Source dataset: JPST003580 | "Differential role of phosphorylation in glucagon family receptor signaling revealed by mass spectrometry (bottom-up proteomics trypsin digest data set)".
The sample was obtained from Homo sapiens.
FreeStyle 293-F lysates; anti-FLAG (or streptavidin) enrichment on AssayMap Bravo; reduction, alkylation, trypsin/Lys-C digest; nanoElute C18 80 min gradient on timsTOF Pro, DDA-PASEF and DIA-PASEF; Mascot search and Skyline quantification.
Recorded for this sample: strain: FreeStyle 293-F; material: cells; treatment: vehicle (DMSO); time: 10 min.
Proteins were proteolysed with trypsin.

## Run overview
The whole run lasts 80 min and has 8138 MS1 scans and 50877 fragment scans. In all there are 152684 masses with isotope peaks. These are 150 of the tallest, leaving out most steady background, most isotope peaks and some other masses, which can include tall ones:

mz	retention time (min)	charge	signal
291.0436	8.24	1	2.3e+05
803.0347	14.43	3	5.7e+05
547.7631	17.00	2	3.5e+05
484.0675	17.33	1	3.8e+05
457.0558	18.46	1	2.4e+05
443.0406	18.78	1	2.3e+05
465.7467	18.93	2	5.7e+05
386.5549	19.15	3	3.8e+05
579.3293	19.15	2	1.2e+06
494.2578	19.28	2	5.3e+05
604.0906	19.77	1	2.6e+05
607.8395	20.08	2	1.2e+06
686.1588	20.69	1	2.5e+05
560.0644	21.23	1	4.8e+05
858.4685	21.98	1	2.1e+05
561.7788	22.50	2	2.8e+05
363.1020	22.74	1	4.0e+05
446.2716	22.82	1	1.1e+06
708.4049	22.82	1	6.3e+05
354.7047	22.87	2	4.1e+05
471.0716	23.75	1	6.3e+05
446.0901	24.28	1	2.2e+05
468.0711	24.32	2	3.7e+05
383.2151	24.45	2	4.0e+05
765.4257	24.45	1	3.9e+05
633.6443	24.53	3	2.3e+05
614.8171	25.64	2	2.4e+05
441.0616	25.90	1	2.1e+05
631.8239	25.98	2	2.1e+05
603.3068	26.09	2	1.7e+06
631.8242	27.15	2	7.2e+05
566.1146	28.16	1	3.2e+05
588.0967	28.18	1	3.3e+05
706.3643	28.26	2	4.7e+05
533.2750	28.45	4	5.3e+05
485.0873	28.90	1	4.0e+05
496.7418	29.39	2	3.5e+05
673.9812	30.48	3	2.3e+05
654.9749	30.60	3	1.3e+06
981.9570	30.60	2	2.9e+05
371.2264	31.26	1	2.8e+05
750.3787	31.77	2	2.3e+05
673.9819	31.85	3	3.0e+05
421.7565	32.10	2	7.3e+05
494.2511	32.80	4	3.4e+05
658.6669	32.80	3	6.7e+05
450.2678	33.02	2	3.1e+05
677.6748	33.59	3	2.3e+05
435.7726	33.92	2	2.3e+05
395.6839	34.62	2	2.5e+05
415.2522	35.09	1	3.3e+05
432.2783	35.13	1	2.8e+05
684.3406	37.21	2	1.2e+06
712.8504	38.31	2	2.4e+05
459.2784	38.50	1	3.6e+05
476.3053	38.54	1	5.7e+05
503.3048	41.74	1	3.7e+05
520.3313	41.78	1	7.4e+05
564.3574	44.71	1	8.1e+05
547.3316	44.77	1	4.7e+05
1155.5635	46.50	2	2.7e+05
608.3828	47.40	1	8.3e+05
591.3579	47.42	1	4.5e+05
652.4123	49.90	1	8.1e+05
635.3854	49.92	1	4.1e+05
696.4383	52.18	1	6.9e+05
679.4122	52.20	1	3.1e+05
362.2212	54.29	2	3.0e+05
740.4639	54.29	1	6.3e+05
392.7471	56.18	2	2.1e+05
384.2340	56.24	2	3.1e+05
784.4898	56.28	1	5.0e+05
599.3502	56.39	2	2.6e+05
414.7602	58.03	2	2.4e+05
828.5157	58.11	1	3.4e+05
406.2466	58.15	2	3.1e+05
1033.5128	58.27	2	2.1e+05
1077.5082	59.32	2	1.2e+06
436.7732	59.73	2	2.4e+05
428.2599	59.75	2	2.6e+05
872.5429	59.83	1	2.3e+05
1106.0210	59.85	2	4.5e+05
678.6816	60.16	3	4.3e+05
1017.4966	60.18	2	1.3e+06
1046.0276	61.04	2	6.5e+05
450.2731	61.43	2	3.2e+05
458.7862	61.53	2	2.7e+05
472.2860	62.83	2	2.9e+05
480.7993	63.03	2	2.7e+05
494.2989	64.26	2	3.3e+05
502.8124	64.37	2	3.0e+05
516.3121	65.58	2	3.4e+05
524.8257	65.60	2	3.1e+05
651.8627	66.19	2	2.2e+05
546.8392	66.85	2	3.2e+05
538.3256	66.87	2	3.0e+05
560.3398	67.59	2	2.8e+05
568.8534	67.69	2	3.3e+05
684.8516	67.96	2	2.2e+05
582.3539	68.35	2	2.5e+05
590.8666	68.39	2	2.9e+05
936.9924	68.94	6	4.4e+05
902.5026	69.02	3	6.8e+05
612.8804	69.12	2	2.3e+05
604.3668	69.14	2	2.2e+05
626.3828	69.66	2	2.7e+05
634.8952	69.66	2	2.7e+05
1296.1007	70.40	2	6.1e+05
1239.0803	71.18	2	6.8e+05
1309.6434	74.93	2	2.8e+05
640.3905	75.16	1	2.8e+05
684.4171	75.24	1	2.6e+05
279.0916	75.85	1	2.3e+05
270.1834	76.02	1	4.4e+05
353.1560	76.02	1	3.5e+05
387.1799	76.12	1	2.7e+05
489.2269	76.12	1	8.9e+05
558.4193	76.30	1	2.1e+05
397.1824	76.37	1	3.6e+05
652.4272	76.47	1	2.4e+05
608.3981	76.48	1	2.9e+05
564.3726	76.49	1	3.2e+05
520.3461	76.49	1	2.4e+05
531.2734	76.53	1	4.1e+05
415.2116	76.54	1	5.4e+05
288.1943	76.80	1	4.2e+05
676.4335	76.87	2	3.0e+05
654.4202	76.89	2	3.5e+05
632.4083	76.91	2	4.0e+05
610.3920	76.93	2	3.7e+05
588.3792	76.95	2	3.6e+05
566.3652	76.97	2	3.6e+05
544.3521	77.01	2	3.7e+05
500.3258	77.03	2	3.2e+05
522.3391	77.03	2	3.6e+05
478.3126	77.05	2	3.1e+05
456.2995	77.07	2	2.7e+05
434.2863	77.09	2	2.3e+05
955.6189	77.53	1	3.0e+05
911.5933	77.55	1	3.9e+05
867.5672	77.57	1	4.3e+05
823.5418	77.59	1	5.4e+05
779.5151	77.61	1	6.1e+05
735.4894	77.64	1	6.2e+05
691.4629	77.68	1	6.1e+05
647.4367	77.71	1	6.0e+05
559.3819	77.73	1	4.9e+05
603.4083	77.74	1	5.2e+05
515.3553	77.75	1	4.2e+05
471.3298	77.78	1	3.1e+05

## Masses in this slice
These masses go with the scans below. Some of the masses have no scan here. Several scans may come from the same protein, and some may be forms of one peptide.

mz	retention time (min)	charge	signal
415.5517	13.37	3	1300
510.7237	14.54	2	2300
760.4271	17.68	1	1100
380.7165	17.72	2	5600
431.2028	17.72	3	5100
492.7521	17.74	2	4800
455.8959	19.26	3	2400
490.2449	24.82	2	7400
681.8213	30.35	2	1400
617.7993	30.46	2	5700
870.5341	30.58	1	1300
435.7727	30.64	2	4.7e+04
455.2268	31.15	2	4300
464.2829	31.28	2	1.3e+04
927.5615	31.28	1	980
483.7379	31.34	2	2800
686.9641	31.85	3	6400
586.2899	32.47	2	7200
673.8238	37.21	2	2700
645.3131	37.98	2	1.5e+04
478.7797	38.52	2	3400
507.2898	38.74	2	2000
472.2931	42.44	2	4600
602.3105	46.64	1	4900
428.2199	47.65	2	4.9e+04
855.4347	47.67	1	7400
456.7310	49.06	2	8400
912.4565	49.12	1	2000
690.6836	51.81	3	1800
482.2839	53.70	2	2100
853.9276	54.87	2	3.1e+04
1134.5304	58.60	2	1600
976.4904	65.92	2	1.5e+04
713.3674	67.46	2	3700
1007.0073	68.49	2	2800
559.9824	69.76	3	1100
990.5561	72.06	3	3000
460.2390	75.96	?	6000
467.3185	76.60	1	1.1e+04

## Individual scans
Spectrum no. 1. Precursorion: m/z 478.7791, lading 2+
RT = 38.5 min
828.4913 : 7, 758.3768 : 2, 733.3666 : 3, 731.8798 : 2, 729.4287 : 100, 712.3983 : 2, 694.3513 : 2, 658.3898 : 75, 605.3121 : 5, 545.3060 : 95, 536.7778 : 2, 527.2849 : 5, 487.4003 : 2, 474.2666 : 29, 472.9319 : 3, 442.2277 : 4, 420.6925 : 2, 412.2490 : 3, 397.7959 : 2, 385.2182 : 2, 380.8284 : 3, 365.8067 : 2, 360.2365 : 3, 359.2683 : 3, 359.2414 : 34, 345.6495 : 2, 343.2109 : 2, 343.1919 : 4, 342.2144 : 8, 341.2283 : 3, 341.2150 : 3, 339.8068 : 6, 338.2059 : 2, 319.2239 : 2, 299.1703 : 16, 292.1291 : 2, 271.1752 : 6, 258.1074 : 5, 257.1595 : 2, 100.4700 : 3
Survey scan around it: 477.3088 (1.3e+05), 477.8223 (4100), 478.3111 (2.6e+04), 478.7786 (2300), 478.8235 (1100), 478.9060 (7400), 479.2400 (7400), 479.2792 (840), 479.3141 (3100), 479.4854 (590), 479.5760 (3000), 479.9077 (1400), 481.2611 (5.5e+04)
Fragment matches:
| m/z | ion |
|---|---|
| 359.2414 | y3 +AIR |
| 474.2666 | y4 +D |
| 545.3060 | y5 +A |
| 658.3898 | y6 +I |
| 729.4287 | y7 +A |
| 828.4913 | y8 +V |
| 299.1703 | b4 |
| 412.2490 | b5 +I |
| 271.1752 | y2-NH3 |
| 341.2283 | y3-H2O |
| 342.2144 | y3-NH3 |
| 527.2849 | y5-H2O |
| 712.3983 | y7-NH3 |
| 258.1074 | internal ADA |
Putative peptide: GAVAIADAIR (high, 99%)

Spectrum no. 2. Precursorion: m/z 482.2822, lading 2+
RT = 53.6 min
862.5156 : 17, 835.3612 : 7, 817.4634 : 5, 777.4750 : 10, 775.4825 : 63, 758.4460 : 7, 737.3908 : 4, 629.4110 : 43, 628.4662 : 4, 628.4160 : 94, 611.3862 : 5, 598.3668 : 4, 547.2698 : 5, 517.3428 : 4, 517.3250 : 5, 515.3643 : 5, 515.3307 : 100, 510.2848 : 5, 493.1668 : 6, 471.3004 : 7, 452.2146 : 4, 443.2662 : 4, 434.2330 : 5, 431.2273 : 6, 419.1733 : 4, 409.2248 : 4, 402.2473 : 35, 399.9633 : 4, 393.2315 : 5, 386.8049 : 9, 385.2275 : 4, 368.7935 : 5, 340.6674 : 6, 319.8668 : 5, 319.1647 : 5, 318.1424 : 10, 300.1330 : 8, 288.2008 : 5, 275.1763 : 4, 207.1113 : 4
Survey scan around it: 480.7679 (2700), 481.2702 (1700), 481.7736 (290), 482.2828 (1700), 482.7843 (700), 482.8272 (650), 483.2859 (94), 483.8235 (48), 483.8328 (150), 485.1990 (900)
Fragment matches:
| m/z | ion |
|---|---|
| 288.2008 | y2 +LR |
| 402.2473 | y3 +N |
| 515.3307 | y4 +L |
| 628.4160 | y5 +L |
| 775.4825 | y6 +F |
| 862.5156 | y7 +S |
| 611.3862 | y5-NH3 |
| 318.1424 | b3-H2O |
| 431.2273 | b4-H2O |
Putative peptide: TSFLLNLR (high, 99%)

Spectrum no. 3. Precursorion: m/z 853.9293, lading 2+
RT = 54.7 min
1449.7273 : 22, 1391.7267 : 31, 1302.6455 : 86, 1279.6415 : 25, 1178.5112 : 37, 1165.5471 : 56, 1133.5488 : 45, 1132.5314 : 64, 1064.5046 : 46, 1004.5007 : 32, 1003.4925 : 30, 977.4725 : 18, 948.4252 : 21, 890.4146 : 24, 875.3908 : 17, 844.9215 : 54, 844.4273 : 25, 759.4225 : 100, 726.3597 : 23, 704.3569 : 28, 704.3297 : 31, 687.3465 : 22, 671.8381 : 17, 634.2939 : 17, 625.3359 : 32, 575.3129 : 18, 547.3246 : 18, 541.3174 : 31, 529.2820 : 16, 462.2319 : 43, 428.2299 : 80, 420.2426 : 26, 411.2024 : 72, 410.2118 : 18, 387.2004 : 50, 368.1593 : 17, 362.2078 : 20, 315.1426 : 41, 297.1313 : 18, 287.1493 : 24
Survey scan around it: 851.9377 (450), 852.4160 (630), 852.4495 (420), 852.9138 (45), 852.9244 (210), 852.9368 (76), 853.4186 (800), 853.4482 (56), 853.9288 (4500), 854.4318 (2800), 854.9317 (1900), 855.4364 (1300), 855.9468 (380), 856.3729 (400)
Fragment matches:
| m/z | ion |
|---|---|
| 420.2426 | y4 |
| 759.4225 | y7 +PLE |
| 1003.4925 | y9 +DE |
| 1132.5314 | y10 +E |
| 1302.6455 | y12 +GL |
| 462.2319 | b4 |
| 575.3129 | b5 +L |
| 704.3569 | b6 +E |
| 948.4252 | b8 +DE |
| 387.2004 | b3-H2O |
| 547.3246 | a5 |
| 844.9215 | precursor-H2O++ |
| 1004.5007 | y9 isotope |
Putative peptide: (cam)-LSFGLEDEPLETATK (medium, 70%)

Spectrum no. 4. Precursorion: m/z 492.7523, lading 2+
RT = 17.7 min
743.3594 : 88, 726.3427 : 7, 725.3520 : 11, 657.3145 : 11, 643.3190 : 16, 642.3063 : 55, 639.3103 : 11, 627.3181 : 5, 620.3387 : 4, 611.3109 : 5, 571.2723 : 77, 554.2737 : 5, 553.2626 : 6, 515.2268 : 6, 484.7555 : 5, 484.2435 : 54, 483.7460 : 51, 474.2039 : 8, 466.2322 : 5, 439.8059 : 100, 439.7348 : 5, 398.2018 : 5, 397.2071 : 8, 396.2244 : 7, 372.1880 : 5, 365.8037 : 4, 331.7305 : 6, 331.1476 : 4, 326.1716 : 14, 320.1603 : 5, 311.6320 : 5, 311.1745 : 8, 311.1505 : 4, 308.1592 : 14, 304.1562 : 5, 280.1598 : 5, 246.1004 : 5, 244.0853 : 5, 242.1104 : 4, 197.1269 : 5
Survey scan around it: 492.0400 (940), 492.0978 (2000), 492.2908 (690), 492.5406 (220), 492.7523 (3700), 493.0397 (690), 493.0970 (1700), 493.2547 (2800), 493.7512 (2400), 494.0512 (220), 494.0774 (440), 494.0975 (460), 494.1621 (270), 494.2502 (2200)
Fragment matches:
| m/z | ion |
|---|---|
| 397.2071 | y3 +SYK |
| 484.2435 | y4 +S |
| 571.2723 | y5 +S |
| 642.3063 | y6 +A |
| 743.3594 | y7 +T |
| 372.1880 | y7++ |
| 466.2322 | y4-H2O |
| 553.2626 | y5-H2O |
| 725.3520 | y7-H2O |
| 726.3427 | y7-NH3 |
| 326.1716 | b3-NH3 |
| 396.2244 | b4-H2O |
| 657.3145 | b7-H2O |
| 483.7460 | precursor-H2O++ |
Putative peptide: QITASSSYK (high, 99%)

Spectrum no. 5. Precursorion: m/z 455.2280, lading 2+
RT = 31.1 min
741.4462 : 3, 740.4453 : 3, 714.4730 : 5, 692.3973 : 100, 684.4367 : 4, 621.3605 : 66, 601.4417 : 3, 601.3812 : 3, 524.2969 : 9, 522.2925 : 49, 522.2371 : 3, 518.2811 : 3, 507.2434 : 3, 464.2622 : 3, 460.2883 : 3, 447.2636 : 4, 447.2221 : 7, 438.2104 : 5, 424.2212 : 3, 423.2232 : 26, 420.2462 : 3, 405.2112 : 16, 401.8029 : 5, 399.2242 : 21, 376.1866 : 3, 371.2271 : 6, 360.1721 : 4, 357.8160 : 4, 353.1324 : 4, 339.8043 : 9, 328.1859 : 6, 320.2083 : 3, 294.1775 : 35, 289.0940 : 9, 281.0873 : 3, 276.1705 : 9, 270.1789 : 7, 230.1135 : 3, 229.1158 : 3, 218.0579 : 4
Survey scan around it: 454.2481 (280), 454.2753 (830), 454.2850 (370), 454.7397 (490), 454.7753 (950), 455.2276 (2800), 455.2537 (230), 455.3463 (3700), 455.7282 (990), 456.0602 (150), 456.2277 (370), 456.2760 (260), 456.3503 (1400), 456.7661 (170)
Fragment matches:
| m/z | ion |
|---|---|
| 294.1775 | y2 +FK |
| 423.2232 | y3 +E |
| 522.2925 | y4 +V |
| 621.3605 | y5 +V |
| 692.3973 | y6 +A |
| 218.0579 | b2 +GC(cam) |
| 289.0940 | b3 +A |
| 276.1705 | y2-H2O |
| 405.2112 | y3-H2O |
| 229.1158 | internal VE |
| 270.1789 | internal AVV |
| 328.1859 | internal VVE |
| 376.1866 | internal VEF |
| 399.2242 | internal AVVE |
Putative peptide: GC(cam)AVVEFK (high, 99%)

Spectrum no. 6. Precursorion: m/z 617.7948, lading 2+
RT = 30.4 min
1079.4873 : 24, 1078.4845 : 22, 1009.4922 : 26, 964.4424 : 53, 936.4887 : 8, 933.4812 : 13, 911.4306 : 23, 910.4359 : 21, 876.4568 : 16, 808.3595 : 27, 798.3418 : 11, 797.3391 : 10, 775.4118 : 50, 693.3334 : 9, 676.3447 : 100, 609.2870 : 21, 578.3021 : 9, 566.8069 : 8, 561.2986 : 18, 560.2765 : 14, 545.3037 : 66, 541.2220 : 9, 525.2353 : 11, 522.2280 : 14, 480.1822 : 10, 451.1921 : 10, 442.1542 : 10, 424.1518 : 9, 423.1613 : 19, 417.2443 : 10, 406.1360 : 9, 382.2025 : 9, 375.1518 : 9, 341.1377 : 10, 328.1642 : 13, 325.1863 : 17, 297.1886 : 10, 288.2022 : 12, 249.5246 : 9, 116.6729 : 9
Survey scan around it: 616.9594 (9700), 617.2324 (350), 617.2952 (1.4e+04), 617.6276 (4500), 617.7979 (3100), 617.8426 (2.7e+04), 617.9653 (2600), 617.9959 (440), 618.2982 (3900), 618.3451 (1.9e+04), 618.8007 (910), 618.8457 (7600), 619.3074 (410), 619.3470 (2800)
Fragment matches:
| m/z | ion |
|---|---|
| 578.3021 | y5 |
| 693.3334 | y6 +D |
| 808.3595 | y7 +D |
| 964.4424 | y9 +GV |
| 1078.4845 | y10 +N |
| 328.1642 | b3 +(cam)-VNG |
| 525.2353 | b5-NH3 |
| 609.2870 | precursor-NH3++ |
| 1079.4873 | y10 isotope |
Putative peptide: (cam)-VNGVDDAANFR (fairly high, 85%)

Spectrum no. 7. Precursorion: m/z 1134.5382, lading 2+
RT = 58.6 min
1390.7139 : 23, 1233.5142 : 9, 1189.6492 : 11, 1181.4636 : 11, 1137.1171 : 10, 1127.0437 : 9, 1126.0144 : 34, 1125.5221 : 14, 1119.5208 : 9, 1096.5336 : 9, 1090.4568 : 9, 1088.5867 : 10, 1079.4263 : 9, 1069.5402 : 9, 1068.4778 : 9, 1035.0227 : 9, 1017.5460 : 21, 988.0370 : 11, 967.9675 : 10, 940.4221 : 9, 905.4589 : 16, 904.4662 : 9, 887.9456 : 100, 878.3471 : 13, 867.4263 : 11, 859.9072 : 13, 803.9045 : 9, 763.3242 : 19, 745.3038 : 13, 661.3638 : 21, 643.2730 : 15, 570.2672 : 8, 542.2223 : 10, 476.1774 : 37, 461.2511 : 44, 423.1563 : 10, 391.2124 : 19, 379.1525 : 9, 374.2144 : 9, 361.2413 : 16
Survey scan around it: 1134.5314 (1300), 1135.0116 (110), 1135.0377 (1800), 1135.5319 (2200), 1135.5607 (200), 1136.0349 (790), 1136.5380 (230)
Fragment matches:
| m/z | ion |
|---|---|
| 361.2413 | y3 +LTK |
| 542.2223 | b4 |
| 643.2730 | b5 +T |
| 1125.5221 | precursor-H2O++ |
| 1126.0144 | precursor-NH3++ |
Putative peptide: (cam)-SFSYTGDSQAQELC(cam)LYLTK (very low, 35%); or PYEC(cam)GVC(cam)GRTYNHVSSLIR (very low, 20%)
Different peptides fit this precursor.

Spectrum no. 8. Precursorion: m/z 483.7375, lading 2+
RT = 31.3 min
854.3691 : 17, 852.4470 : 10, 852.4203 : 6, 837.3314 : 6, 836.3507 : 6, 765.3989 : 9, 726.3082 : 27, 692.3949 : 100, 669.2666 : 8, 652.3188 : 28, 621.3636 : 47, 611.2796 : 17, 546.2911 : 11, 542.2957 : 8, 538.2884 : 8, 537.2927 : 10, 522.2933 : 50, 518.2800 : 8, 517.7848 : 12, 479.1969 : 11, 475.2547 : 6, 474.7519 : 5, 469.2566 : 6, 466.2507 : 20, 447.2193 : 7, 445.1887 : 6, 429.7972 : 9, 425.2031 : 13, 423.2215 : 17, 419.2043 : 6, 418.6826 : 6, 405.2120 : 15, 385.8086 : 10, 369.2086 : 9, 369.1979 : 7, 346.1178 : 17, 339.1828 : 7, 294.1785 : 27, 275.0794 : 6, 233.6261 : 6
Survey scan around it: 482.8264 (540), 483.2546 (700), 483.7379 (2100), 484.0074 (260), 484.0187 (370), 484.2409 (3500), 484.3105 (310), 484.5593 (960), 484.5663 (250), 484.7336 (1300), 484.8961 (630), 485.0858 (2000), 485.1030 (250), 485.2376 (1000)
Relative to scan 5, the neutral mass is about 57.02 Da heavier. The peaks in common include scan 5's y2, y3, y4, y5 and y6. Shifted by that mass: that scan's b2 to 275.0794, b3 to 346.1178.
Fragment matches:
| m/z | ion |
|---|---|
| 294.1785 | y2 +FK |
| 423.2215 | y3 +E |
| 522.2933 | y4 +V |
| 621.3636 | y5 +V |
| 692.3949 | y6 +A |
| 852.4203 | y7 +C(cam) |
| 275.0794 | b2 +(cam)-GC(cam) |
| 346.1178 | b3 +A |
| 445.1887 | b4 +V |
| 405.2120 | y3-H2O |
| 475.2547 | internal VVEF |
Putative peptide: (cam)-GC(cam)AVVEFK (fairly high, 90%)

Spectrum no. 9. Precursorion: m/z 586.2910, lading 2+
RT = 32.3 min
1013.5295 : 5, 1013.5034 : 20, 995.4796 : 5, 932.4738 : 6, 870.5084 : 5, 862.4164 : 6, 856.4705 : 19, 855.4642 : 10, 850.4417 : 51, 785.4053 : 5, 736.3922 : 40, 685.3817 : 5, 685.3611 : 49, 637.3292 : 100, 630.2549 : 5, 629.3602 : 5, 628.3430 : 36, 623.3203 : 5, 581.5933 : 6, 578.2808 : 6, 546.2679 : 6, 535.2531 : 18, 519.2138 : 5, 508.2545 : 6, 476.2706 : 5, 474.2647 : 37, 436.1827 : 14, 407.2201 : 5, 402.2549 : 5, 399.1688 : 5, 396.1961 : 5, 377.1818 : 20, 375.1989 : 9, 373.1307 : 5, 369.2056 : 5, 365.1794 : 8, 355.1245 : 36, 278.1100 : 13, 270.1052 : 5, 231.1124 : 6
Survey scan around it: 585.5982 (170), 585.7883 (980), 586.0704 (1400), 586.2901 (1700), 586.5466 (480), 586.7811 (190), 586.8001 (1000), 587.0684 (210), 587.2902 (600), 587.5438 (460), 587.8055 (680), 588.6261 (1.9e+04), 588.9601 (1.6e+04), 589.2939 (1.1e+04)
Fragment matches:
| m/z | ion |
|---|---|
| 375.1989 | y3 +AER |
| 474.2647 | y4 +V |
| 637.3292 | y5 +Y |
| 736.3922 | y6 +V |
| 850.4417 | y7 +N |
| 1013.5034 | y8 +Y |
| 436.1827 | b4 |
| 535.2531 | b5 +V |
| 377.1818 | internal YNV |
Putative peptide: SAYNVYVAER (high, 99%)

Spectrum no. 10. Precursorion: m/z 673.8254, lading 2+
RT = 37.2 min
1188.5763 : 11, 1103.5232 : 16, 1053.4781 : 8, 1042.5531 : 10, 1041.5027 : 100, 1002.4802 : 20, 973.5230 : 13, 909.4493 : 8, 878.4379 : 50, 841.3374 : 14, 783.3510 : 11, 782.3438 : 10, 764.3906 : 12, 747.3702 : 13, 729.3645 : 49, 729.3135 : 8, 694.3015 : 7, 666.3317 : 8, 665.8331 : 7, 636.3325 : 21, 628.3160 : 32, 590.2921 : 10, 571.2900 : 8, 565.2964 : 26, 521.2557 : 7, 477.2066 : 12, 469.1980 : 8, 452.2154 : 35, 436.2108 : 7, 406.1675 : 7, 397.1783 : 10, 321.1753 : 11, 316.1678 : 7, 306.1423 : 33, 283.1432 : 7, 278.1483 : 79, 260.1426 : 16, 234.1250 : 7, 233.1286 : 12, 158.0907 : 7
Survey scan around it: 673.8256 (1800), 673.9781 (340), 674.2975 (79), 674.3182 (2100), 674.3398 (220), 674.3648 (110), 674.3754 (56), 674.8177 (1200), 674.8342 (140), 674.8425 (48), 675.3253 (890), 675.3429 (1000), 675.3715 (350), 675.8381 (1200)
Fragment matches:
| m/z | ion |
|---|---|
| 321.1753 | y3 +SSK |
| 452.2154 | y4 +M |
| 565.2964 | y5 +I |
| 636.3325 | y6 +A |
| 764.3906 | y7 +Q |
| 878.4379 | y8 +N |
| 1041.5027 | y9 +Y |
| 521.2557 | y9++ |
| 1188.5763 | y10 +F |
| 306.1423 | b2 +(cam)-TF |
| 782.3438 | b6 |
| 747.3702 | y7-NH3 |
| 278.1483 | a2 |
| 316.1678 | internal AIM |
| 406.1675 | internal YNQ |
| 477.2066 | internal YNQA |
Putative peptide: (cam)-TFYNQAIMSSK (medium, 75%)

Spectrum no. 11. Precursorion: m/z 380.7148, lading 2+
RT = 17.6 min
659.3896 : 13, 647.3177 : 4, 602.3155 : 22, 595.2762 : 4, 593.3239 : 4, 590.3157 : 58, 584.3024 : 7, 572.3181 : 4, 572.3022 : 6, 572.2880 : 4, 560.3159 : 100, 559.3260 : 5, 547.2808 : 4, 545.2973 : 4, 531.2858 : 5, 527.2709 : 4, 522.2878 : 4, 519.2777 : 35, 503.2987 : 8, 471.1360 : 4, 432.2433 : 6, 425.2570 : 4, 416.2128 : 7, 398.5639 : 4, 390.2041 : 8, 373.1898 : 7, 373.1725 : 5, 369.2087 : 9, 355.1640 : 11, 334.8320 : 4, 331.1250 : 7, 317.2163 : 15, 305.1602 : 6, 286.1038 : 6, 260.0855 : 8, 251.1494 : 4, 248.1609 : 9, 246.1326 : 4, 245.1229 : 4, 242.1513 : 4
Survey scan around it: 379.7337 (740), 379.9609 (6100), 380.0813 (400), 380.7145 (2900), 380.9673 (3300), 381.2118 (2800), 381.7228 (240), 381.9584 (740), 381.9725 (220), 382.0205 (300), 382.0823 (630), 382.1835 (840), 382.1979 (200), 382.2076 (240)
Fragment matches:
| m/z | ion |
|---|---|
| 317.2163 | y3 +GLK |
| 432.2433 | y4 +D |
| 519.2777 | y5 +S |
| 590.3157 | y6 +A |
| 242.1513 | b2 +(cam)-IA |
| 572.3022 | y6-H2O |
| 260.0855 | internal SDG |
| 331.1250 | internal ASDG |
| 373.1725 | internal SDGL |
Putative peptide: (cam)-IASDGLK (fairly high, 90%)

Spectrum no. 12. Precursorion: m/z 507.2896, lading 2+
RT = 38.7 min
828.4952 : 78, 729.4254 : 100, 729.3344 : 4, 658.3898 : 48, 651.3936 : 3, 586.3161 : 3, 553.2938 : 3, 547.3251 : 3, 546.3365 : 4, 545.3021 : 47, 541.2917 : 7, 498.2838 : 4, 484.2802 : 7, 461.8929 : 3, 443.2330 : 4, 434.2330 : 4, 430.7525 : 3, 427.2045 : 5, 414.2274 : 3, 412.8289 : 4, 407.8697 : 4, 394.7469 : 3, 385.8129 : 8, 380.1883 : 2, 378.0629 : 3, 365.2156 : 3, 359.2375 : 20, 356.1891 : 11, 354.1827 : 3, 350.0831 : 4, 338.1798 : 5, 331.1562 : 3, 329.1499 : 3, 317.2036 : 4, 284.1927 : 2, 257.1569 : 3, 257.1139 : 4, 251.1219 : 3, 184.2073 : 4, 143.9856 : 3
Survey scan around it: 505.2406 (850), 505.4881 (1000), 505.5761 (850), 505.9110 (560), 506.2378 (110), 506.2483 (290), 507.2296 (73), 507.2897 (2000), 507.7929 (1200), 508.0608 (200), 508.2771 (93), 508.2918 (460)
Relative to scan 1, this peptide measures about 57.02 Da heavier. The peaks in common include scan 1's y3, y5, y6, y7 and y8. Shifted by that mass: scan 1's b4 to 356.1891.
Fragment matches:
| m/z | ion |
|---|---|
| 359.2375 | y3 +AIR |
| 545.3021 | y5 +AD |
| 658.3898 | y6 +I |
| 729.4254 | y7 +A |
| 365.2156 | y7++ |
| 828.4952 | y8 +V |
| 356.1891 | b4 |
| 338.1798 | b4-H2O |
| 257.1569 | a3 |
| 498.2838 | precursor-H2O++ |
Putative peptide: (cam)-GAVAIADAIR (low, 60%)

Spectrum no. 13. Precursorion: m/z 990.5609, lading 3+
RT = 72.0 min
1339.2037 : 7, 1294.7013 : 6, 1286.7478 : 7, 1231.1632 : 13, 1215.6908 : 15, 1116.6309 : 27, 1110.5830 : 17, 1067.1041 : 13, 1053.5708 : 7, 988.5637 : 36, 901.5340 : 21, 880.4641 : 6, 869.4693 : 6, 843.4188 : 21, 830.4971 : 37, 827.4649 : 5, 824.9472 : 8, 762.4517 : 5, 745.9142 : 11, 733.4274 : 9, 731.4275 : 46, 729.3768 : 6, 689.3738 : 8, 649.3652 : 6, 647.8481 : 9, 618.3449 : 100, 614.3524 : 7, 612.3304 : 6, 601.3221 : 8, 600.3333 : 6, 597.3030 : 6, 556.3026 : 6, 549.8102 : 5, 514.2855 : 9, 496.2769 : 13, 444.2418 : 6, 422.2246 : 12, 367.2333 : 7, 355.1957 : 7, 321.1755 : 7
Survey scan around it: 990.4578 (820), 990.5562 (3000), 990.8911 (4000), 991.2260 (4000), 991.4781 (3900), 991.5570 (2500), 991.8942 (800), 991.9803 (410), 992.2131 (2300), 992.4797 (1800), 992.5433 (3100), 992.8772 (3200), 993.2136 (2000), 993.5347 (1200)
Fragment matches:
| m/z | ion |
|---|---|
| 830.4971 | y15++ |
| 496.2769 | b4 |
| 1110.5830 | b10 |
Putative peptide: (cam)-LPIDVTEGEVISLGLPFGKVTNLLM(ox)LK (very low, 30%)

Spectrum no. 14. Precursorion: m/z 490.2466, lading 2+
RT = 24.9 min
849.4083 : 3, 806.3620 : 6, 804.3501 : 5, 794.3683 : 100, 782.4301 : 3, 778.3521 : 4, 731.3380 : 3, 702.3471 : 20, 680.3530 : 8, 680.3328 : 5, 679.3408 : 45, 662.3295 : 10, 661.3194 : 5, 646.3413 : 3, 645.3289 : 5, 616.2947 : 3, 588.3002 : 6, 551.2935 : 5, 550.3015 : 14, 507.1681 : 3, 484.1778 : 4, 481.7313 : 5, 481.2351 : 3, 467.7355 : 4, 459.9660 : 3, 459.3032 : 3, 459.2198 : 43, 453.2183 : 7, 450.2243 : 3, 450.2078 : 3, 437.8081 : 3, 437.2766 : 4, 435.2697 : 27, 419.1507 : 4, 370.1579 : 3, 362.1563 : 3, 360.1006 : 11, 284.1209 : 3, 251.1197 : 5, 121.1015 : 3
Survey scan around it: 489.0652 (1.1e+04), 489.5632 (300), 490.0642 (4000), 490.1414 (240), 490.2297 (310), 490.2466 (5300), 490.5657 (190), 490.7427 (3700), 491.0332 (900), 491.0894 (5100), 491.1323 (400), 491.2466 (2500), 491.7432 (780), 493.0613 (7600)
Fragment matches:
| m/z | ion |
|---|---|
| 435.2697 | y3 +LFR |
| 550.3015 | y4 +D |
| 679.3408 | y5 +E |
| 794.3683 | y6 +D |
| 661.3194 | y5-H2O |
| 284.1209 | b2-NH3 |
| 481.2351 | precursor-H2O++ |
| 481.7313 | precursor-NH3++ |
| 360.1006 | internal DED |
Putative peptide: (cam)-KDEDLFR (fairly high, 85%)

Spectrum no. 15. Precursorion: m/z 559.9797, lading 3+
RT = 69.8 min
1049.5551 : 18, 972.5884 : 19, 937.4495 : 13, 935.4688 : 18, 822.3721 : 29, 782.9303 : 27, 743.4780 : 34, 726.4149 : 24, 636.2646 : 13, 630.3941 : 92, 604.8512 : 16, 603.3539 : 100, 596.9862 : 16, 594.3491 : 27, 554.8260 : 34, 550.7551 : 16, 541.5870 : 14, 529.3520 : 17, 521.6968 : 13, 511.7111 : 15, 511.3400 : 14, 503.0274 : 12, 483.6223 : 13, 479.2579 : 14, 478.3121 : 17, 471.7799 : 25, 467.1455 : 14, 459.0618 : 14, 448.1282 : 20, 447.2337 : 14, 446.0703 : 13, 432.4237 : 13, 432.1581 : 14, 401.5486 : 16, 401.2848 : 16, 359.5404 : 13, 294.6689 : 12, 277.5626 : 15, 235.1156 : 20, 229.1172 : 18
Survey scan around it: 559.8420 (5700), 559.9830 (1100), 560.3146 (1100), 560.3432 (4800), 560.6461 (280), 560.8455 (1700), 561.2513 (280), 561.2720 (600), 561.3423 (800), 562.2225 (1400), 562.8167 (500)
Fragment matches:
| m/z | ion |
|---|---|
| 401.2848 | y3 +LLR |
| 529.3520 | y4 +Q |
| 630.3941 | y5 +T |
| 743.4780 | y6 +I |
| 554.8260 | y9++ +HDL |
| 603.3539 | y10++ +P |
| 782.9303 | y13++ +DLM |
| 229.1172 | b2 +ID |
| 822.3721 | b7 |
| 935.4688 | b8 +L |
| 594.3491 | y10-H2O++ |
| 479.2579 | internal HDLI |
Putative peptide: IDLMPHDLITQLLR (high, 99%)

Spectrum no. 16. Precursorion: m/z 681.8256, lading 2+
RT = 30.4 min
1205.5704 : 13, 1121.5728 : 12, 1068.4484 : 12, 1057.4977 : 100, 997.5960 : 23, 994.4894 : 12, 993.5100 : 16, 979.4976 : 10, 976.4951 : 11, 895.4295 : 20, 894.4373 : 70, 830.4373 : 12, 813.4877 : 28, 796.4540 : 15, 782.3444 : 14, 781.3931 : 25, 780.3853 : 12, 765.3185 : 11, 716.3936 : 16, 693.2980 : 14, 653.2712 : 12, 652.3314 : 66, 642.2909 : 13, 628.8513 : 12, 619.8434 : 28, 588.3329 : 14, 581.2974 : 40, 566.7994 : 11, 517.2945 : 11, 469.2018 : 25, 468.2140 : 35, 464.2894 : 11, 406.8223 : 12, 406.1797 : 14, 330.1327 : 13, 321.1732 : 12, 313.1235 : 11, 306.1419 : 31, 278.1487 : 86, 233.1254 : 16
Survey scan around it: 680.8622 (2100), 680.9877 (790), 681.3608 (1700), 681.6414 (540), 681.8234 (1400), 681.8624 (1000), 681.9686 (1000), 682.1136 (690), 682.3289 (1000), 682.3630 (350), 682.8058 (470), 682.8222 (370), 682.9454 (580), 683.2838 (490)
Fragment matches:
| m/z | ion |
|---|---|
| 321.1732 | y3 +SSK |
| 468.2140 | y4 +M(ox) |
| 581.2974 | y5 +I |
| 652.3314 | y6 +A |
| 780.3853 | y7 +Q |
| 894.4373 | y8 +N |
| 1057.4977 | y9 +Y |
| 306.1419 | b2 +(cam)-TF |
| 469.2018 | b3 +Y |
| 782.3444 | b6 +NQA |
| 895.4295 | b7 +I |
| 517.2945 | y5-CH4SO |
| 588.3329 | y6-CH4SO |
| 716.3936 | y7-CH4SO |
| 830.4373 | y8-CH4SO |
| 693.2980 | b5-H2O |
| 765.3185 | b6-NH3 |
| 278.1487 | a2 |
Putative peptide: (cam)-TFYNQAIM(ox)SSK (medium, 70%)

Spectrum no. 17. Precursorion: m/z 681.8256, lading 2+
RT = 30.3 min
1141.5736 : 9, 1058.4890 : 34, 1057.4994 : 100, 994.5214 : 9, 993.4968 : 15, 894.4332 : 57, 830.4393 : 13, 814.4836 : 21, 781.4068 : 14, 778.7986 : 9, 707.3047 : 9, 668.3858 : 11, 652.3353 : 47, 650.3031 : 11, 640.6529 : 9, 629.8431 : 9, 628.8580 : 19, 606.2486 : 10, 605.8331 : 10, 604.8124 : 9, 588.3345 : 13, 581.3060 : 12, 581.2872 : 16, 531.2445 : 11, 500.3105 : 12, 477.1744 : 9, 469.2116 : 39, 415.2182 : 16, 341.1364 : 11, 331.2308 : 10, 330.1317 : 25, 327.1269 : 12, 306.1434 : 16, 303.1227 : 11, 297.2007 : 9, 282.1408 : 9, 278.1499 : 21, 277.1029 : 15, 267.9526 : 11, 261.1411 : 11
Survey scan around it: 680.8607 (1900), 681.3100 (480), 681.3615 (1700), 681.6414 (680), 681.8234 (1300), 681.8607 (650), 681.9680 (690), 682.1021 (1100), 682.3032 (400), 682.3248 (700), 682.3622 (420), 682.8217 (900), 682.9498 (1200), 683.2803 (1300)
Fragment matches:
| m/z | ion |
|---|---|
| 581.2872 | y5 |
| 652.3353 | y6 +A |
| 894.4332 | y8 +NQ |
| 1057.4994 | y9 +Y |
| 306.1434 | b2 +(cam)-TF |
| 469.2116 | b3 +Y |
| 588.3345 | y6-CH4SO |
| 830.4393 | y8-CH4SO |
| 993.4968 | y9-CH4SO |
| 278.1499 | a2 |
Putative peptide: (cam)-TFYNQAIM(ox)SSK (very low, 35%)

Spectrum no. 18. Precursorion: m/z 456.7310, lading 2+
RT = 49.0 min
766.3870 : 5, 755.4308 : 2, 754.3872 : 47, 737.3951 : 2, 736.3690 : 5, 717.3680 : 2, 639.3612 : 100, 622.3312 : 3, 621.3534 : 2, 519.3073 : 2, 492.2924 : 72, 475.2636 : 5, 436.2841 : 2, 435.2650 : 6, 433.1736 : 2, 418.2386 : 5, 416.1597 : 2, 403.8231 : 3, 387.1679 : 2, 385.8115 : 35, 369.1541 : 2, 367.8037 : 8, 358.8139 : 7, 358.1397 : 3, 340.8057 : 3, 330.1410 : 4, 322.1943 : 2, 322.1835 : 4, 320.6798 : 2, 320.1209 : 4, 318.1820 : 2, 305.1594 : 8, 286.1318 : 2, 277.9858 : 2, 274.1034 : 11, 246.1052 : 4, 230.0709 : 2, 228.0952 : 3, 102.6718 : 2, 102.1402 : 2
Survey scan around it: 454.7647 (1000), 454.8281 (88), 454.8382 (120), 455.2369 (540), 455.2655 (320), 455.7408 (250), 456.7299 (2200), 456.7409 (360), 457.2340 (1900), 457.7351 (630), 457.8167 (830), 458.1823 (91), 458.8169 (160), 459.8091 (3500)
Fragment matches:
| m/z | ion |
|---|---|
| 322.1835 | y2 +FR |
| 492.2924 | y4 +GI |
| 639.3612 | y5 +F |
| 754.3872 | y6 +D |
| 274.1034 | b2 +(cam)-TD |
| 305.1594 | y2-NH3 |
| 475.2636 | y4-NH3 |
| 622.3312 | y5-NH3 |
| 246.1052 | a2 |
| 318.1820 | internal FGI |
| 320.1209 | internal DFG |
Putative peptide: (cam)-TDFGIFR (fairly high, 85%)

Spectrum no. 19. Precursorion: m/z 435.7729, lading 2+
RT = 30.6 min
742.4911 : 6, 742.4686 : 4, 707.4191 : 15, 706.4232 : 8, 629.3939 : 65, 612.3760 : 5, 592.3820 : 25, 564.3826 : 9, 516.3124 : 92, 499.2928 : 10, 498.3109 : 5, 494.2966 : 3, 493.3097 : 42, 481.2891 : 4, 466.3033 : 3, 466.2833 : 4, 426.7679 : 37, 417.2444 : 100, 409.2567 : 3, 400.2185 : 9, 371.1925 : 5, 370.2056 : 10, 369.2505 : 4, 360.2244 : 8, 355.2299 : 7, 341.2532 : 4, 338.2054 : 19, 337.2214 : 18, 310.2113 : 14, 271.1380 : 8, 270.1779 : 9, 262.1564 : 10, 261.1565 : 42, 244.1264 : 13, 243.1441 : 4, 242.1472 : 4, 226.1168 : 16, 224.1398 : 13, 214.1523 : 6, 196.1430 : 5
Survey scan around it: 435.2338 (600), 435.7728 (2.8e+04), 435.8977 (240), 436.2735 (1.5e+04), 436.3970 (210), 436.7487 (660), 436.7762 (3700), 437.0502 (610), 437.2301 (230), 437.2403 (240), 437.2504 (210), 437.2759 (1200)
Fragment matches:
| m/z | ion |
|---|---|
| 261.1565 | y2 +NK |
| 360.2244 | y3 +V |
| 417.2444 | y4 +G |
| 516.3124 | y5 +V |
| 629.3939 | y6 +I |
| 742.4911 | y7 +L |
| 242.1472 | b2 +QL |
| 355.2299 | b3 +I |
| 243.1441 | y2-H2O |
| 244.1264 | y2-NH3 |
| 400.2185 | y4-NH3 |
| 499.2928 | y5-NH3 |
| 612.3760 | y6-NH3 |
| 224.1398 | b2-H2O |
| 337.2214 | b3-H2O |
| 338.2054 | b3-NH3 |
| 493.3097 | b5-H2O |
| 494.2966 | b5-NH3 |
| 592.3820 | b6-H2O |
| 706.4232 | b7-H2O |
| 707.4191 | b7-NH3 |
| 214.1523 | a2 |
| 426.7679 | precursor-H2O++ |
| 270.1779 | internal IVG |
| 271.1380 | internal GVN |
| 369.2505 | internal IVGV |
| 370.2056 | internal VGVN |
Putative peptide: QLIVGVNK (high, 98%)

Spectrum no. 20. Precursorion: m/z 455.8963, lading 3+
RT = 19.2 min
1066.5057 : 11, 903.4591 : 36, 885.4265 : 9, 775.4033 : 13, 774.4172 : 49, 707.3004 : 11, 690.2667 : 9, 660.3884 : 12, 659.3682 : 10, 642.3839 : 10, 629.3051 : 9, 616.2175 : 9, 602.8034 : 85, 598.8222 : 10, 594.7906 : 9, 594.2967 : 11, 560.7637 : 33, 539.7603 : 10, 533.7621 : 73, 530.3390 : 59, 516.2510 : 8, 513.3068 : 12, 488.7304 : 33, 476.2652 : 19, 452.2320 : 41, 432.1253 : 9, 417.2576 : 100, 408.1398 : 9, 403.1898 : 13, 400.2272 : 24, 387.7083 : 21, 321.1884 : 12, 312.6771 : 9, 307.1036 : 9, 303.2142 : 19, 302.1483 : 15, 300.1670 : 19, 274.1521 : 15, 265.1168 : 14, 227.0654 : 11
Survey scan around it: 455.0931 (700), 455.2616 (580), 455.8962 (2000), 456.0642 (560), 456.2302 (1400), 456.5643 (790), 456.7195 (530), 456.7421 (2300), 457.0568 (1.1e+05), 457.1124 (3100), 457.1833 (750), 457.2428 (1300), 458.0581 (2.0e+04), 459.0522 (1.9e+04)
Fragment matches:
| m/z | ion |
|---|---|
| 303.2142 | y2 +KR |
| 417.2576 | y3 +N |
| 530.3390 | y4 +I |
| 774.4172 | y6 +DE |
| 387.7083 | y6++ |
| 903.4591 | y7 +E |
| 452.2320 | y7++ |
| 1066.5057 | y8 +Y |
| 533.7621 | y8++ |
| 300.1670 | b2 +(cam)-NK |
| 707.3004 | b5 +YED |
| 400.2272 | y3-NH3 |
| 513.3068 | y4-NH3 |
| 321.1884 | y5-H2O++ |
| 690.2667 | b5-NH3 |
| 408.1398 | internal YED |
Putative peptide: (cam)-NKYEDEINKR (medium, 65%)

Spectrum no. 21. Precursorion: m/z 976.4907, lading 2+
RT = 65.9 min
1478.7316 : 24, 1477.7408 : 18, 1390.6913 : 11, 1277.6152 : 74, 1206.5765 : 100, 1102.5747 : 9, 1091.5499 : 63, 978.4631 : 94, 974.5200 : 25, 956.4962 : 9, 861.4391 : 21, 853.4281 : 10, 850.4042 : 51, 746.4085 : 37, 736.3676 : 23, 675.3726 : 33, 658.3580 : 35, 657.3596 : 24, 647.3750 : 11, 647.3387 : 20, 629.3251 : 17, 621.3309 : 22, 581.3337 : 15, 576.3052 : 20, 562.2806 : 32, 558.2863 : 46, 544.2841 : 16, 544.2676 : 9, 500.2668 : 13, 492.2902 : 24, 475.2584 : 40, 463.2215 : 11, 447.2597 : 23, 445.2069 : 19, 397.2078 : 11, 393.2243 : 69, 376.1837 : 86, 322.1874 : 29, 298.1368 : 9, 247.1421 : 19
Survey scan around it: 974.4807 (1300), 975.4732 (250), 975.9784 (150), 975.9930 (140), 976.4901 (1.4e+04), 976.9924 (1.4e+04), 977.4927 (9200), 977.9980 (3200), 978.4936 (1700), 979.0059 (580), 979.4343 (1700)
Fragment matches:
| m/z | ion |
|---|---|
| 322.1874 | y2 +FR |
| 393.2243 | y3 +A |
| 492.2902 | y4 +V |
| 621.3309 | y5 +E |
| 736.3676 | y6 +D |
| 850.4042 | y7 +N |
| 978.4631 | y8 +Q |
| 1091.5499 | y9 +L |
| 1206.5765 | y10 +D |
| 1277.6152 | y11 +A |
| 1390.6913 | y12 +L |
| 1477.7408 | y13 +S |
| 853.4281 | y15++ +EV |
| 247.1421 | b2 +VF |
| 376.1837 | b3 +E |
| 475.2584 | b4 +V |
| 562.2806 | b5 +S |
| 675.3726 | b6 +L |
| 746.4085 | b7 +A |
| 861.4391 | b8 +D |
| 974.5200 | b9 +L |
| 1102.5747 | b10 +Q |
| 544.2841 | b5-H2O |
| 657.3596 | b6-H2O |
| 956.4962 | b9-H2O |
| 447.2597 | a4 |
| 647.3750 | a6 |
| 463.2215 | internal FEVS |
| 1478.7316 | y13 isotope |
Putative peptide: VFEVSLADLQNDEVAFR (high, 99%)

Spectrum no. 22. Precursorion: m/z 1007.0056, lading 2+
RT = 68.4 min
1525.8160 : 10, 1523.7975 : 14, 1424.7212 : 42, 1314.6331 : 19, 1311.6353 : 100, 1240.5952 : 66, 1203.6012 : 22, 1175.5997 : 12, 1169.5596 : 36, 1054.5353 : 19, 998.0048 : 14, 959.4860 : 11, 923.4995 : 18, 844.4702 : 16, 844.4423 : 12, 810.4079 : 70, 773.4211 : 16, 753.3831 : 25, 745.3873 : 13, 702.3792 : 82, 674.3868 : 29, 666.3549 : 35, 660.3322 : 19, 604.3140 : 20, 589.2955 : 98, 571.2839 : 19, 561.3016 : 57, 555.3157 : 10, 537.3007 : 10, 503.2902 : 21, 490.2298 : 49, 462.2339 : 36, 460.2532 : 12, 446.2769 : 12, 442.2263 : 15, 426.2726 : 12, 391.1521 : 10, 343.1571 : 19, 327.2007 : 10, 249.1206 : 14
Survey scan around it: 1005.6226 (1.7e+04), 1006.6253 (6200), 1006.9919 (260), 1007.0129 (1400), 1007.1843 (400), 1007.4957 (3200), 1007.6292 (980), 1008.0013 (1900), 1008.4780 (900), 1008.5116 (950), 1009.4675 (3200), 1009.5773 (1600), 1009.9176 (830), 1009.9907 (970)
Fragment matches:
| m/z | ion |
|---|---|
| 446.2769 | y4 |
| 503.2902 | y5 +G |
| 666.3549 | y6 +Y |
| 753.3831 | y7 +S |
| 810.4079 | y8 +G |
| 923.4995 | y9 +L |
| 1054.5353 | y10 +M |
| 1169.5596 | y11 +D |
| 1240.5952 | y12 +A |
| 1311.6353 | y13 +A |
| 1424.7212 | y14 +I |
| 1523.7975 | y15 +V |
| 490.2298 | b5 |
| 589.2955 | b6 +V |
| 702.3792 | b7 +I |
| 773.4211 | b8 +A |
| 844.4702 | b9 +A |
| 959.4860 | b10 +D |
| 1203.6012 | b12 +ML |
| 571.2839 | b6-H2O |
| 249.1206 | a2 |
| 462.2339 | a5 |
| 561.3016 | a6 |
| 674.3868 | a7 |
| 998.0048 | precursor-H2O++ |
Putative peptide: FEGGVVIAADMLGSYGSLAR (high, 99%)

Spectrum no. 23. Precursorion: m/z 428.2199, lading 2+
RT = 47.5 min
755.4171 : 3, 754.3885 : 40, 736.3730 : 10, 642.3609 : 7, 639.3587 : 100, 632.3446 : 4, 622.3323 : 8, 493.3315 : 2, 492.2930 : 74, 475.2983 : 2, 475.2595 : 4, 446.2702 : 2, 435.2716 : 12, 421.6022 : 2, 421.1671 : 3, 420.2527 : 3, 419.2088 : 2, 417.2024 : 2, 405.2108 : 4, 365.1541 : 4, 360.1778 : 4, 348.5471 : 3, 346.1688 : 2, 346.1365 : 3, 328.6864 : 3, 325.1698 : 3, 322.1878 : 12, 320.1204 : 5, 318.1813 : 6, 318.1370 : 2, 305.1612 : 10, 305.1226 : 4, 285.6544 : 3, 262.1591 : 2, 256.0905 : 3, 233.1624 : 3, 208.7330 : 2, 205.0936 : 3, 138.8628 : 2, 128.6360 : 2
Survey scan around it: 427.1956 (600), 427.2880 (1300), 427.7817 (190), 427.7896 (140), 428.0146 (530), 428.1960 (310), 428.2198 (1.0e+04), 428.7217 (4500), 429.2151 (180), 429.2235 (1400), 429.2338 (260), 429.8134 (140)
Relative to scan 18, this peptide measures about 57.02 Da lighter. The peaks in common include that scan's y2, y4, y5 and y6.
Fragment matches:
| m/z | ion |
|---|---|
| 322.1878 | y2 +FR |
| 435.2716 | y3 +I |
| 492.2930 | y4 +G |
| 639.3587 | y5 +F |
| 754.3885 | y6 +D |
| 421.1671 | b4 |
| 305.1612 | y2-NH3 |
| 622.3323 | y5-NH3 |
| 736.3730 | y6-H2O |
| 346.1365 | b3-H2O |
| 318.1813 | internal FGI |
Putative peptide: TDFGIFR (high, 99%)

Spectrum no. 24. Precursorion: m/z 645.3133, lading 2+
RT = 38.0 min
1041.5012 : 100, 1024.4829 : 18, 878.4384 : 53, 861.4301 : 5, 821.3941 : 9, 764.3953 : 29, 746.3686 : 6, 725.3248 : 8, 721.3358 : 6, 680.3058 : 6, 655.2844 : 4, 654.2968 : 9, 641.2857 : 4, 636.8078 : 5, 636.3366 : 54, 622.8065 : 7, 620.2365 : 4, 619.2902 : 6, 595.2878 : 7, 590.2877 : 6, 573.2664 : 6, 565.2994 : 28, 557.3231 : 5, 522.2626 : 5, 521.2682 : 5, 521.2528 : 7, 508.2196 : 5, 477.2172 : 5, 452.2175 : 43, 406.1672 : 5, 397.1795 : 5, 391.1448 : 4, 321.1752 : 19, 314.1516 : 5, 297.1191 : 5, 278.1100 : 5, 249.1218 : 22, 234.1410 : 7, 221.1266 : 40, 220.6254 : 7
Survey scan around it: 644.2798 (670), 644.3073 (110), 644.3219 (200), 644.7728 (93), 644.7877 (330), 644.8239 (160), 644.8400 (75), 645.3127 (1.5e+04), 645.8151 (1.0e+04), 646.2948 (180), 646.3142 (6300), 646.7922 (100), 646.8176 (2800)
Fragment matches:
| m/z | ion |
|---|---|
| 234.1410 | y2 +SK |
| 321.1752 | y3 +S |
| 452.2175 | y4 +M |
| 565.2994 | y5 +I |
| 636.3366 | y6 +A |
| 764.3953 | y7 +Q |
| 878.4384 | y8 +N |
| 1041.5012 | y9 +Y |
| 521.2528 | y9++ |
| 249.1218 | b2 +TF |
| 725.3248 | b6 |
| 1024.4829 | y9-NH3 |
| 508.2196 | b4-H2O |
| 221.1266 | a2 |
Putative peptide: TFYNQAIMSSK (high, 99%)

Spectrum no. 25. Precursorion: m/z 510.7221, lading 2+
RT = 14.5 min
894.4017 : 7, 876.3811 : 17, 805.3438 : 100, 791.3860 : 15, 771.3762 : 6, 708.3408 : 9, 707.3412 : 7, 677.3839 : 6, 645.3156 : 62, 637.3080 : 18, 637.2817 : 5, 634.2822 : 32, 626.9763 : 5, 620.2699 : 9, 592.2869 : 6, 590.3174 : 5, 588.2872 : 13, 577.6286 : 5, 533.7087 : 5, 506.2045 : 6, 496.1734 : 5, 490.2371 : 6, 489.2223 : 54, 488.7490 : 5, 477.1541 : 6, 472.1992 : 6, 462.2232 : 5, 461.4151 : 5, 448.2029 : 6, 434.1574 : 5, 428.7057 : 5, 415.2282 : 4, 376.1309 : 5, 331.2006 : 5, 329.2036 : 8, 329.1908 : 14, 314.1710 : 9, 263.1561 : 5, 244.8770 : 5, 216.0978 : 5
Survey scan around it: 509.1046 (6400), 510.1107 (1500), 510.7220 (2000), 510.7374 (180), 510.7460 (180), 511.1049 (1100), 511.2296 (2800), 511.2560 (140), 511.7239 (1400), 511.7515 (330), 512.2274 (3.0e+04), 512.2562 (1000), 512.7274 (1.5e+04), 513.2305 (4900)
Fragment matches:
| m/z | ion |
|---|---|
| 329.1908 | y3 +PGR |
| 489.2223 | y4 +C(cam) |
| 588.2872 | y5 +V |
| 645.3156 | y6 +G |
| 805.3438 | y7 +C(cam) |
| 876.3811 | y8 +A |
| 216.0978 | b2 +(cam)-SA |
| 376.1309 | b3 +C(cam) |
| 472.1992 | y4-NH3 |
Putative peptide: (cam)-SAC(cam)GVC(cam)PGR (fairly high, 85%)

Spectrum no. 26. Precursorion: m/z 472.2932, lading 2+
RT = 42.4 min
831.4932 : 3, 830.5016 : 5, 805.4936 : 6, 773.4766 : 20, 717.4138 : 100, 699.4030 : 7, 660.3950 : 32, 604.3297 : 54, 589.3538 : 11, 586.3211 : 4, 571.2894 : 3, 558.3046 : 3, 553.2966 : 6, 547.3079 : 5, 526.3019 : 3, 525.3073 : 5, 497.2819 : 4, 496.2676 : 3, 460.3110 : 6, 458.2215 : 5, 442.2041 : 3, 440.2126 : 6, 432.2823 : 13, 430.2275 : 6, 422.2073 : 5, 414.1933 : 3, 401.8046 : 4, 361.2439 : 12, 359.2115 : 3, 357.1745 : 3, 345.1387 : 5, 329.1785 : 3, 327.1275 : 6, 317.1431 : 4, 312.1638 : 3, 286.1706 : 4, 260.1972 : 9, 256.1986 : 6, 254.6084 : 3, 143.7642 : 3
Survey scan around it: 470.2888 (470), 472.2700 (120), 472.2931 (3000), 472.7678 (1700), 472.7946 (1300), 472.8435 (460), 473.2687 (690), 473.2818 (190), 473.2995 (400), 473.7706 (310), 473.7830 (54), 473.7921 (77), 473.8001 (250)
Fragment matches:
| m/z | ion |
|---|---|
| 260.1972 | y2 +LK |
| 361.2439 | y3 +T |
| 460.3110 | y4 +V |
| 589.3538 | y5 +E |
| 660.3950 | y6 +A |
| 773.4766 | y7 +L |
| 256.1986 | a2 |
Putative peptide: (cam)-LLAEVTLK (medium, 75%)

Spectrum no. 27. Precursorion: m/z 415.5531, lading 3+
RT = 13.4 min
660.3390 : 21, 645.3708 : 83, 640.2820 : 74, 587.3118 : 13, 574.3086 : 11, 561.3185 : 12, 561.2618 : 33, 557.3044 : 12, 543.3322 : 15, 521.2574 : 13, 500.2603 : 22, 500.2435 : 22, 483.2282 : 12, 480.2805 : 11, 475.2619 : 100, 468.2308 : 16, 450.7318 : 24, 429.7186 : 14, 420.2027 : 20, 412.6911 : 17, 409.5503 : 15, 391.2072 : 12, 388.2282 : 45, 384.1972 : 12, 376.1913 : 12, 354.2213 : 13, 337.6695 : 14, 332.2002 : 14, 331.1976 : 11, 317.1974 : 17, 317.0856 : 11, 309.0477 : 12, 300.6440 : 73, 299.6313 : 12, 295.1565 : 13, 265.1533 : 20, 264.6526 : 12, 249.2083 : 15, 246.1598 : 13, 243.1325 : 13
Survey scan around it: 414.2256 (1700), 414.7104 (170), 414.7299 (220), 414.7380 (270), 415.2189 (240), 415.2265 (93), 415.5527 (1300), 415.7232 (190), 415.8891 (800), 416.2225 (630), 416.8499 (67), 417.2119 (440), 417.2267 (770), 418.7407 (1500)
Fragment matches:
| m/z | ion |
|---|---|
| 246.1598 | y2 +AR |
| 317.1974 | y3 +A |
| 388.2282 | y4 +A |
| 475.2619 | y5 +S |
| 645.3708 | y7 +GL |
| 243.1325 | b3++ +(cam)-RRD |
| 300.6440 | b4++ +D |
| 500.2603 | b9++ |
| 468.2308 | b3-NH3 |
| 640.2820 | b5-NH3 |
| 420.2027 | b7-H2O++ |
| 409.5503 | precursor-H2O+++ |
Putative peptide: (cam)-RRDDGLSAAAR (medium, 70%)

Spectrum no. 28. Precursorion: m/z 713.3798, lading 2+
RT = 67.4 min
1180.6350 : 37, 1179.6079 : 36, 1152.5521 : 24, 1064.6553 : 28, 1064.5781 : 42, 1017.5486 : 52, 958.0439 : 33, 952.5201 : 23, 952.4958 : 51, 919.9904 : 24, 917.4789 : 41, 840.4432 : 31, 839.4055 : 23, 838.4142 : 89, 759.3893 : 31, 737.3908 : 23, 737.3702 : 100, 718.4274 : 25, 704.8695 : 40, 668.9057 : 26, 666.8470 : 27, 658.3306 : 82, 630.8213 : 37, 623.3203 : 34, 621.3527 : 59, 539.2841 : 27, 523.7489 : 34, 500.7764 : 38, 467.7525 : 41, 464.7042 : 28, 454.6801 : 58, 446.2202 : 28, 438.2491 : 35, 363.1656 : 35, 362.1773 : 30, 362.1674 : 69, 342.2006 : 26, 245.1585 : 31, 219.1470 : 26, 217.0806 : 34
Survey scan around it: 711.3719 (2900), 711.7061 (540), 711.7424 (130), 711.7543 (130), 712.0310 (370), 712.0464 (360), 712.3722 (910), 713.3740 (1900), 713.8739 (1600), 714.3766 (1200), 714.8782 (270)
Fragment matches:
| m/z | ion |
|---|---|
| 623.3203 | y4 |
| 737.3702 | y5 +N |
| 838.4142 | y6 +T |
| 1064.5781 | y8 +IL |
| 1179.6079 | y9 +D |
| 362.1674 | b3 +FVD |
| 1152.5521 | b9 |
| 219.1470 | a2 |
| 704.8695 | precursor-NH3++ |
| 342.2006 | internal DIL |
Putative peptide: FVDILTNWYVR (high, 99%)

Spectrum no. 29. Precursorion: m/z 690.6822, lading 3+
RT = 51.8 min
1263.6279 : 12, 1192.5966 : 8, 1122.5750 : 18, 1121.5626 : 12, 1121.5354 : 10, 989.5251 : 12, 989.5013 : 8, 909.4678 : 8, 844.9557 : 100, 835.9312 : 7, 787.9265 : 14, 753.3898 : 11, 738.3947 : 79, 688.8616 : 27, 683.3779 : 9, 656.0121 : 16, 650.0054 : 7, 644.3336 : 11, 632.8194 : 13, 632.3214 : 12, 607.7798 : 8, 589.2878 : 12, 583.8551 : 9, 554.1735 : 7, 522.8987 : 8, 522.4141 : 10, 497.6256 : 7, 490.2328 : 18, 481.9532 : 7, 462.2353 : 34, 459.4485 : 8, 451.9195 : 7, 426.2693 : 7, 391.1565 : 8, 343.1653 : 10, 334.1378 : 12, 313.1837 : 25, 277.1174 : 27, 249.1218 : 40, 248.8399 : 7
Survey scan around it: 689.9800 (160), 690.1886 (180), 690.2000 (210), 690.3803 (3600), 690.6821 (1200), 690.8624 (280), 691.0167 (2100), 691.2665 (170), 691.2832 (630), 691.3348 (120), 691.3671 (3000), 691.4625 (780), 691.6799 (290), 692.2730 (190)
Fragment matches: none
Putative peptide: no confident match

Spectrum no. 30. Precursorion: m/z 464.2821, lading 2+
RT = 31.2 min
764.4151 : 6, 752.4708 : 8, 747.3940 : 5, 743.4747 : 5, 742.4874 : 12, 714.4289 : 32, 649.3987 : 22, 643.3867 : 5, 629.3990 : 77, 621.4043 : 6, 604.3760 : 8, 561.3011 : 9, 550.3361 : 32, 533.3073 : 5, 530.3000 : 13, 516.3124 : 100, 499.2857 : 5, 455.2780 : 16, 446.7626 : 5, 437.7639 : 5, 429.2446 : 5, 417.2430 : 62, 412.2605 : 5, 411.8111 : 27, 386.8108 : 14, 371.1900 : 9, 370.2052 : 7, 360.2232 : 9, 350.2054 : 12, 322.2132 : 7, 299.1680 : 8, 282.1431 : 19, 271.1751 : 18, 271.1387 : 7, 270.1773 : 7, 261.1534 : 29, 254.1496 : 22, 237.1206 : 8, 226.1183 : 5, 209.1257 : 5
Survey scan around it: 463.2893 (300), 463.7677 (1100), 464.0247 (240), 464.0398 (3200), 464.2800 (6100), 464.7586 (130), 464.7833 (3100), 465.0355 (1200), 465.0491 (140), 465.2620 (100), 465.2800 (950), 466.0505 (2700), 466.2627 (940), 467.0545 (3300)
Relative to scan 19, this peptide measures about 57.02 Da heavier. The peaks in common include that scan's y2, y3, y4, y5, y6 and y7. Shifted by that mass: that scan's b2 to 299.1680.
Fragment matches:
| m/z | ion |
|---|---|
| 261.1534 | y2 +NK |
| 360.2232 | y3 +V |
| 417.2430 | y4 +G |
| 209.1257 | y4++ |
| 516.3124 | y5 +V |
| 629.3990 | y6 +I |
| 742.4874 | y7 +L |
| 299.1680 | b2 +(cam)-QL |
| 412.2605 | b3 +I |
| 499.2857 | y5-NH3 |
| 282.1431 | b2-NH3 |
| 550.3361 | b5-H2O |
| 649.3987 | b6-H2O |
| 764.4151 | b7-NH3 |
| 271.1751 | a2 |
| 455.2780 | precursor-H2O++ |
| 271.1387 | internal GVN |
| 370.2052 | internal VGVN |
Putative peptide: (cam)-QLIVGVNK (fairly high, 85%)

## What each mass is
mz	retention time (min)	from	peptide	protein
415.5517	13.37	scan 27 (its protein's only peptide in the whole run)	(cam)-RRDDGLSAAAR (uncertain)	SERF2, if the peptide is right (rests on one peptide)
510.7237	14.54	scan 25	(cam)-SAC(cam)GVC(cam)PGR	RPL34
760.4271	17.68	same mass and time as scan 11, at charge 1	(cam)-IASDGLK	RPS3A
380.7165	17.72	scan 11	(cam)-IASDGLK	RPS3A
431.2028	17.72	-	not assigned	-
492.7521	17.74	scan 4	QITASSSYK	MFGE8
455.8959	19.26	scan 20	(cam)-NKYEDEINKR (uncertain)	KRT1 (or a close relative), a contaminant, if the peptide is right
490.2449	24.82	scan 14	(cam)-KDEDLFR	BANF1
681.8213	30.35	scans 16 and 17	(cam)-TFYNQAIM(ox)SSK (uncertain)	MCCC2, if the peptide is right
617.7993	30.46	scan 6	(cam)-VNGVDDAANFR	MYO1B
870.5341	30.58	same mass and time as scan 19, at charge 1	QLIVGVNK	EEF1A1 (or a close relative)
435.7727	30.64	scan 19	QLIVGVNK	EEF1A1 (or a close relative)
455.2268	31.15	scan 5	GC(cam)AVVEFK	HNRNPM
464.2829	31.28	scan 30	(cam)-QLIVGVNK	EEF1A1 (or a close relative)
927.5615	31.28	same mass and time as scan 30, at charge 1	(cam)-QLIVGVNK	EEF1A1 (or a close relative)
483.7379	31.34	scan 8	(cam)-GC(cam)AVVEFK	HNRNPM
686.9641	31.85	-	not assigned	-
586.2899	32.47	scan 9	SAYNVYVAER	TFAM
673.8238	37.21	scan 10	(cam)-TFYNQAIMSSK (uncertain)	MCCC2, if the peptide is right
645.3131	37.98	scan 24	TFYNQAIMSSK	MCCC2
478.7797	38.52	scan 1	GAVAIADAIR	RANGAP1
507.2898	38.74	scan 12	(cam)-GAVAIADAIR (uncertain)	RANGAP1, if the peptide is right
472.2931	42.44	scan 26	(cam)-LLAEVTLK (uncertain)	FARSA, if the peptide is right
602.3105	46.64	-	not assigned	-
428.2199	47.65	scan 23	TDFGIFR	MCCC2
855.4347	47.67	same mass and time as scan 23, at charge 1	TDFGIFR	MCCC2
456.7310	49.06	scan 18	(cam)-TDFGIFR	MCCC2
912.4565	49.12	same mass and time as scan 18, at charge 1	(cam)-TDFGIFR	MCCC2
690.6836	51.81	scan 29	not assigned	-
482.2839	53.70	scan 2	TSFLLNLR	MYO1C
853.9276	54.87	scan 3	(cam)-LSFGLEDEPLETATK (uncertain)	ERLIN2, if the peptide is right
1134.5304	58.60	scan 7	(cam)-SFSYTGDSQAQELC(cam)LYLTK (only a guess)	TUBGCP2, if the peptide is right
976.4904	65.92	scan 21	VFEVSLADLQNDEVAFR	RPS3A
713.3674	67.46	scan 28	FVDILTNWYVR	IARS1
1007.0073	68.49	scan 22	FEGGVVIAADMLGSYGSLAR	PSMB4
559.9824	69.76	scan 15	IDLMPHDLITQLLR	TUBGCP2
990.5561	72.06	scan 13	(cam)-LPIDVTEGEVISLGLPFGKVTNLLM(ox)LK (only a guess)	PTBP1, if the peptide is right
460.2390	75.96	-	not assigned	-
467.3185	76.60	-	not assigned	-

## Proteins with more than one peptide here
- Scans 11 and 21: 2 peptides of Small ribosomal subunit protein eS1 (RPS3A, P61247). These scans cover residues 57-63 and 66-82 of its 264 residues.
- Scans 18, 23 and 24: 2 peptides of Methylcrotonoyl-CoA carboxylase beta chain, mitochondrial (MCCC2, Q9HCC0). These scans cover residues 194-204 and 556-562 of its 563 residues. Scans 10, 16 and 17 may belong here too.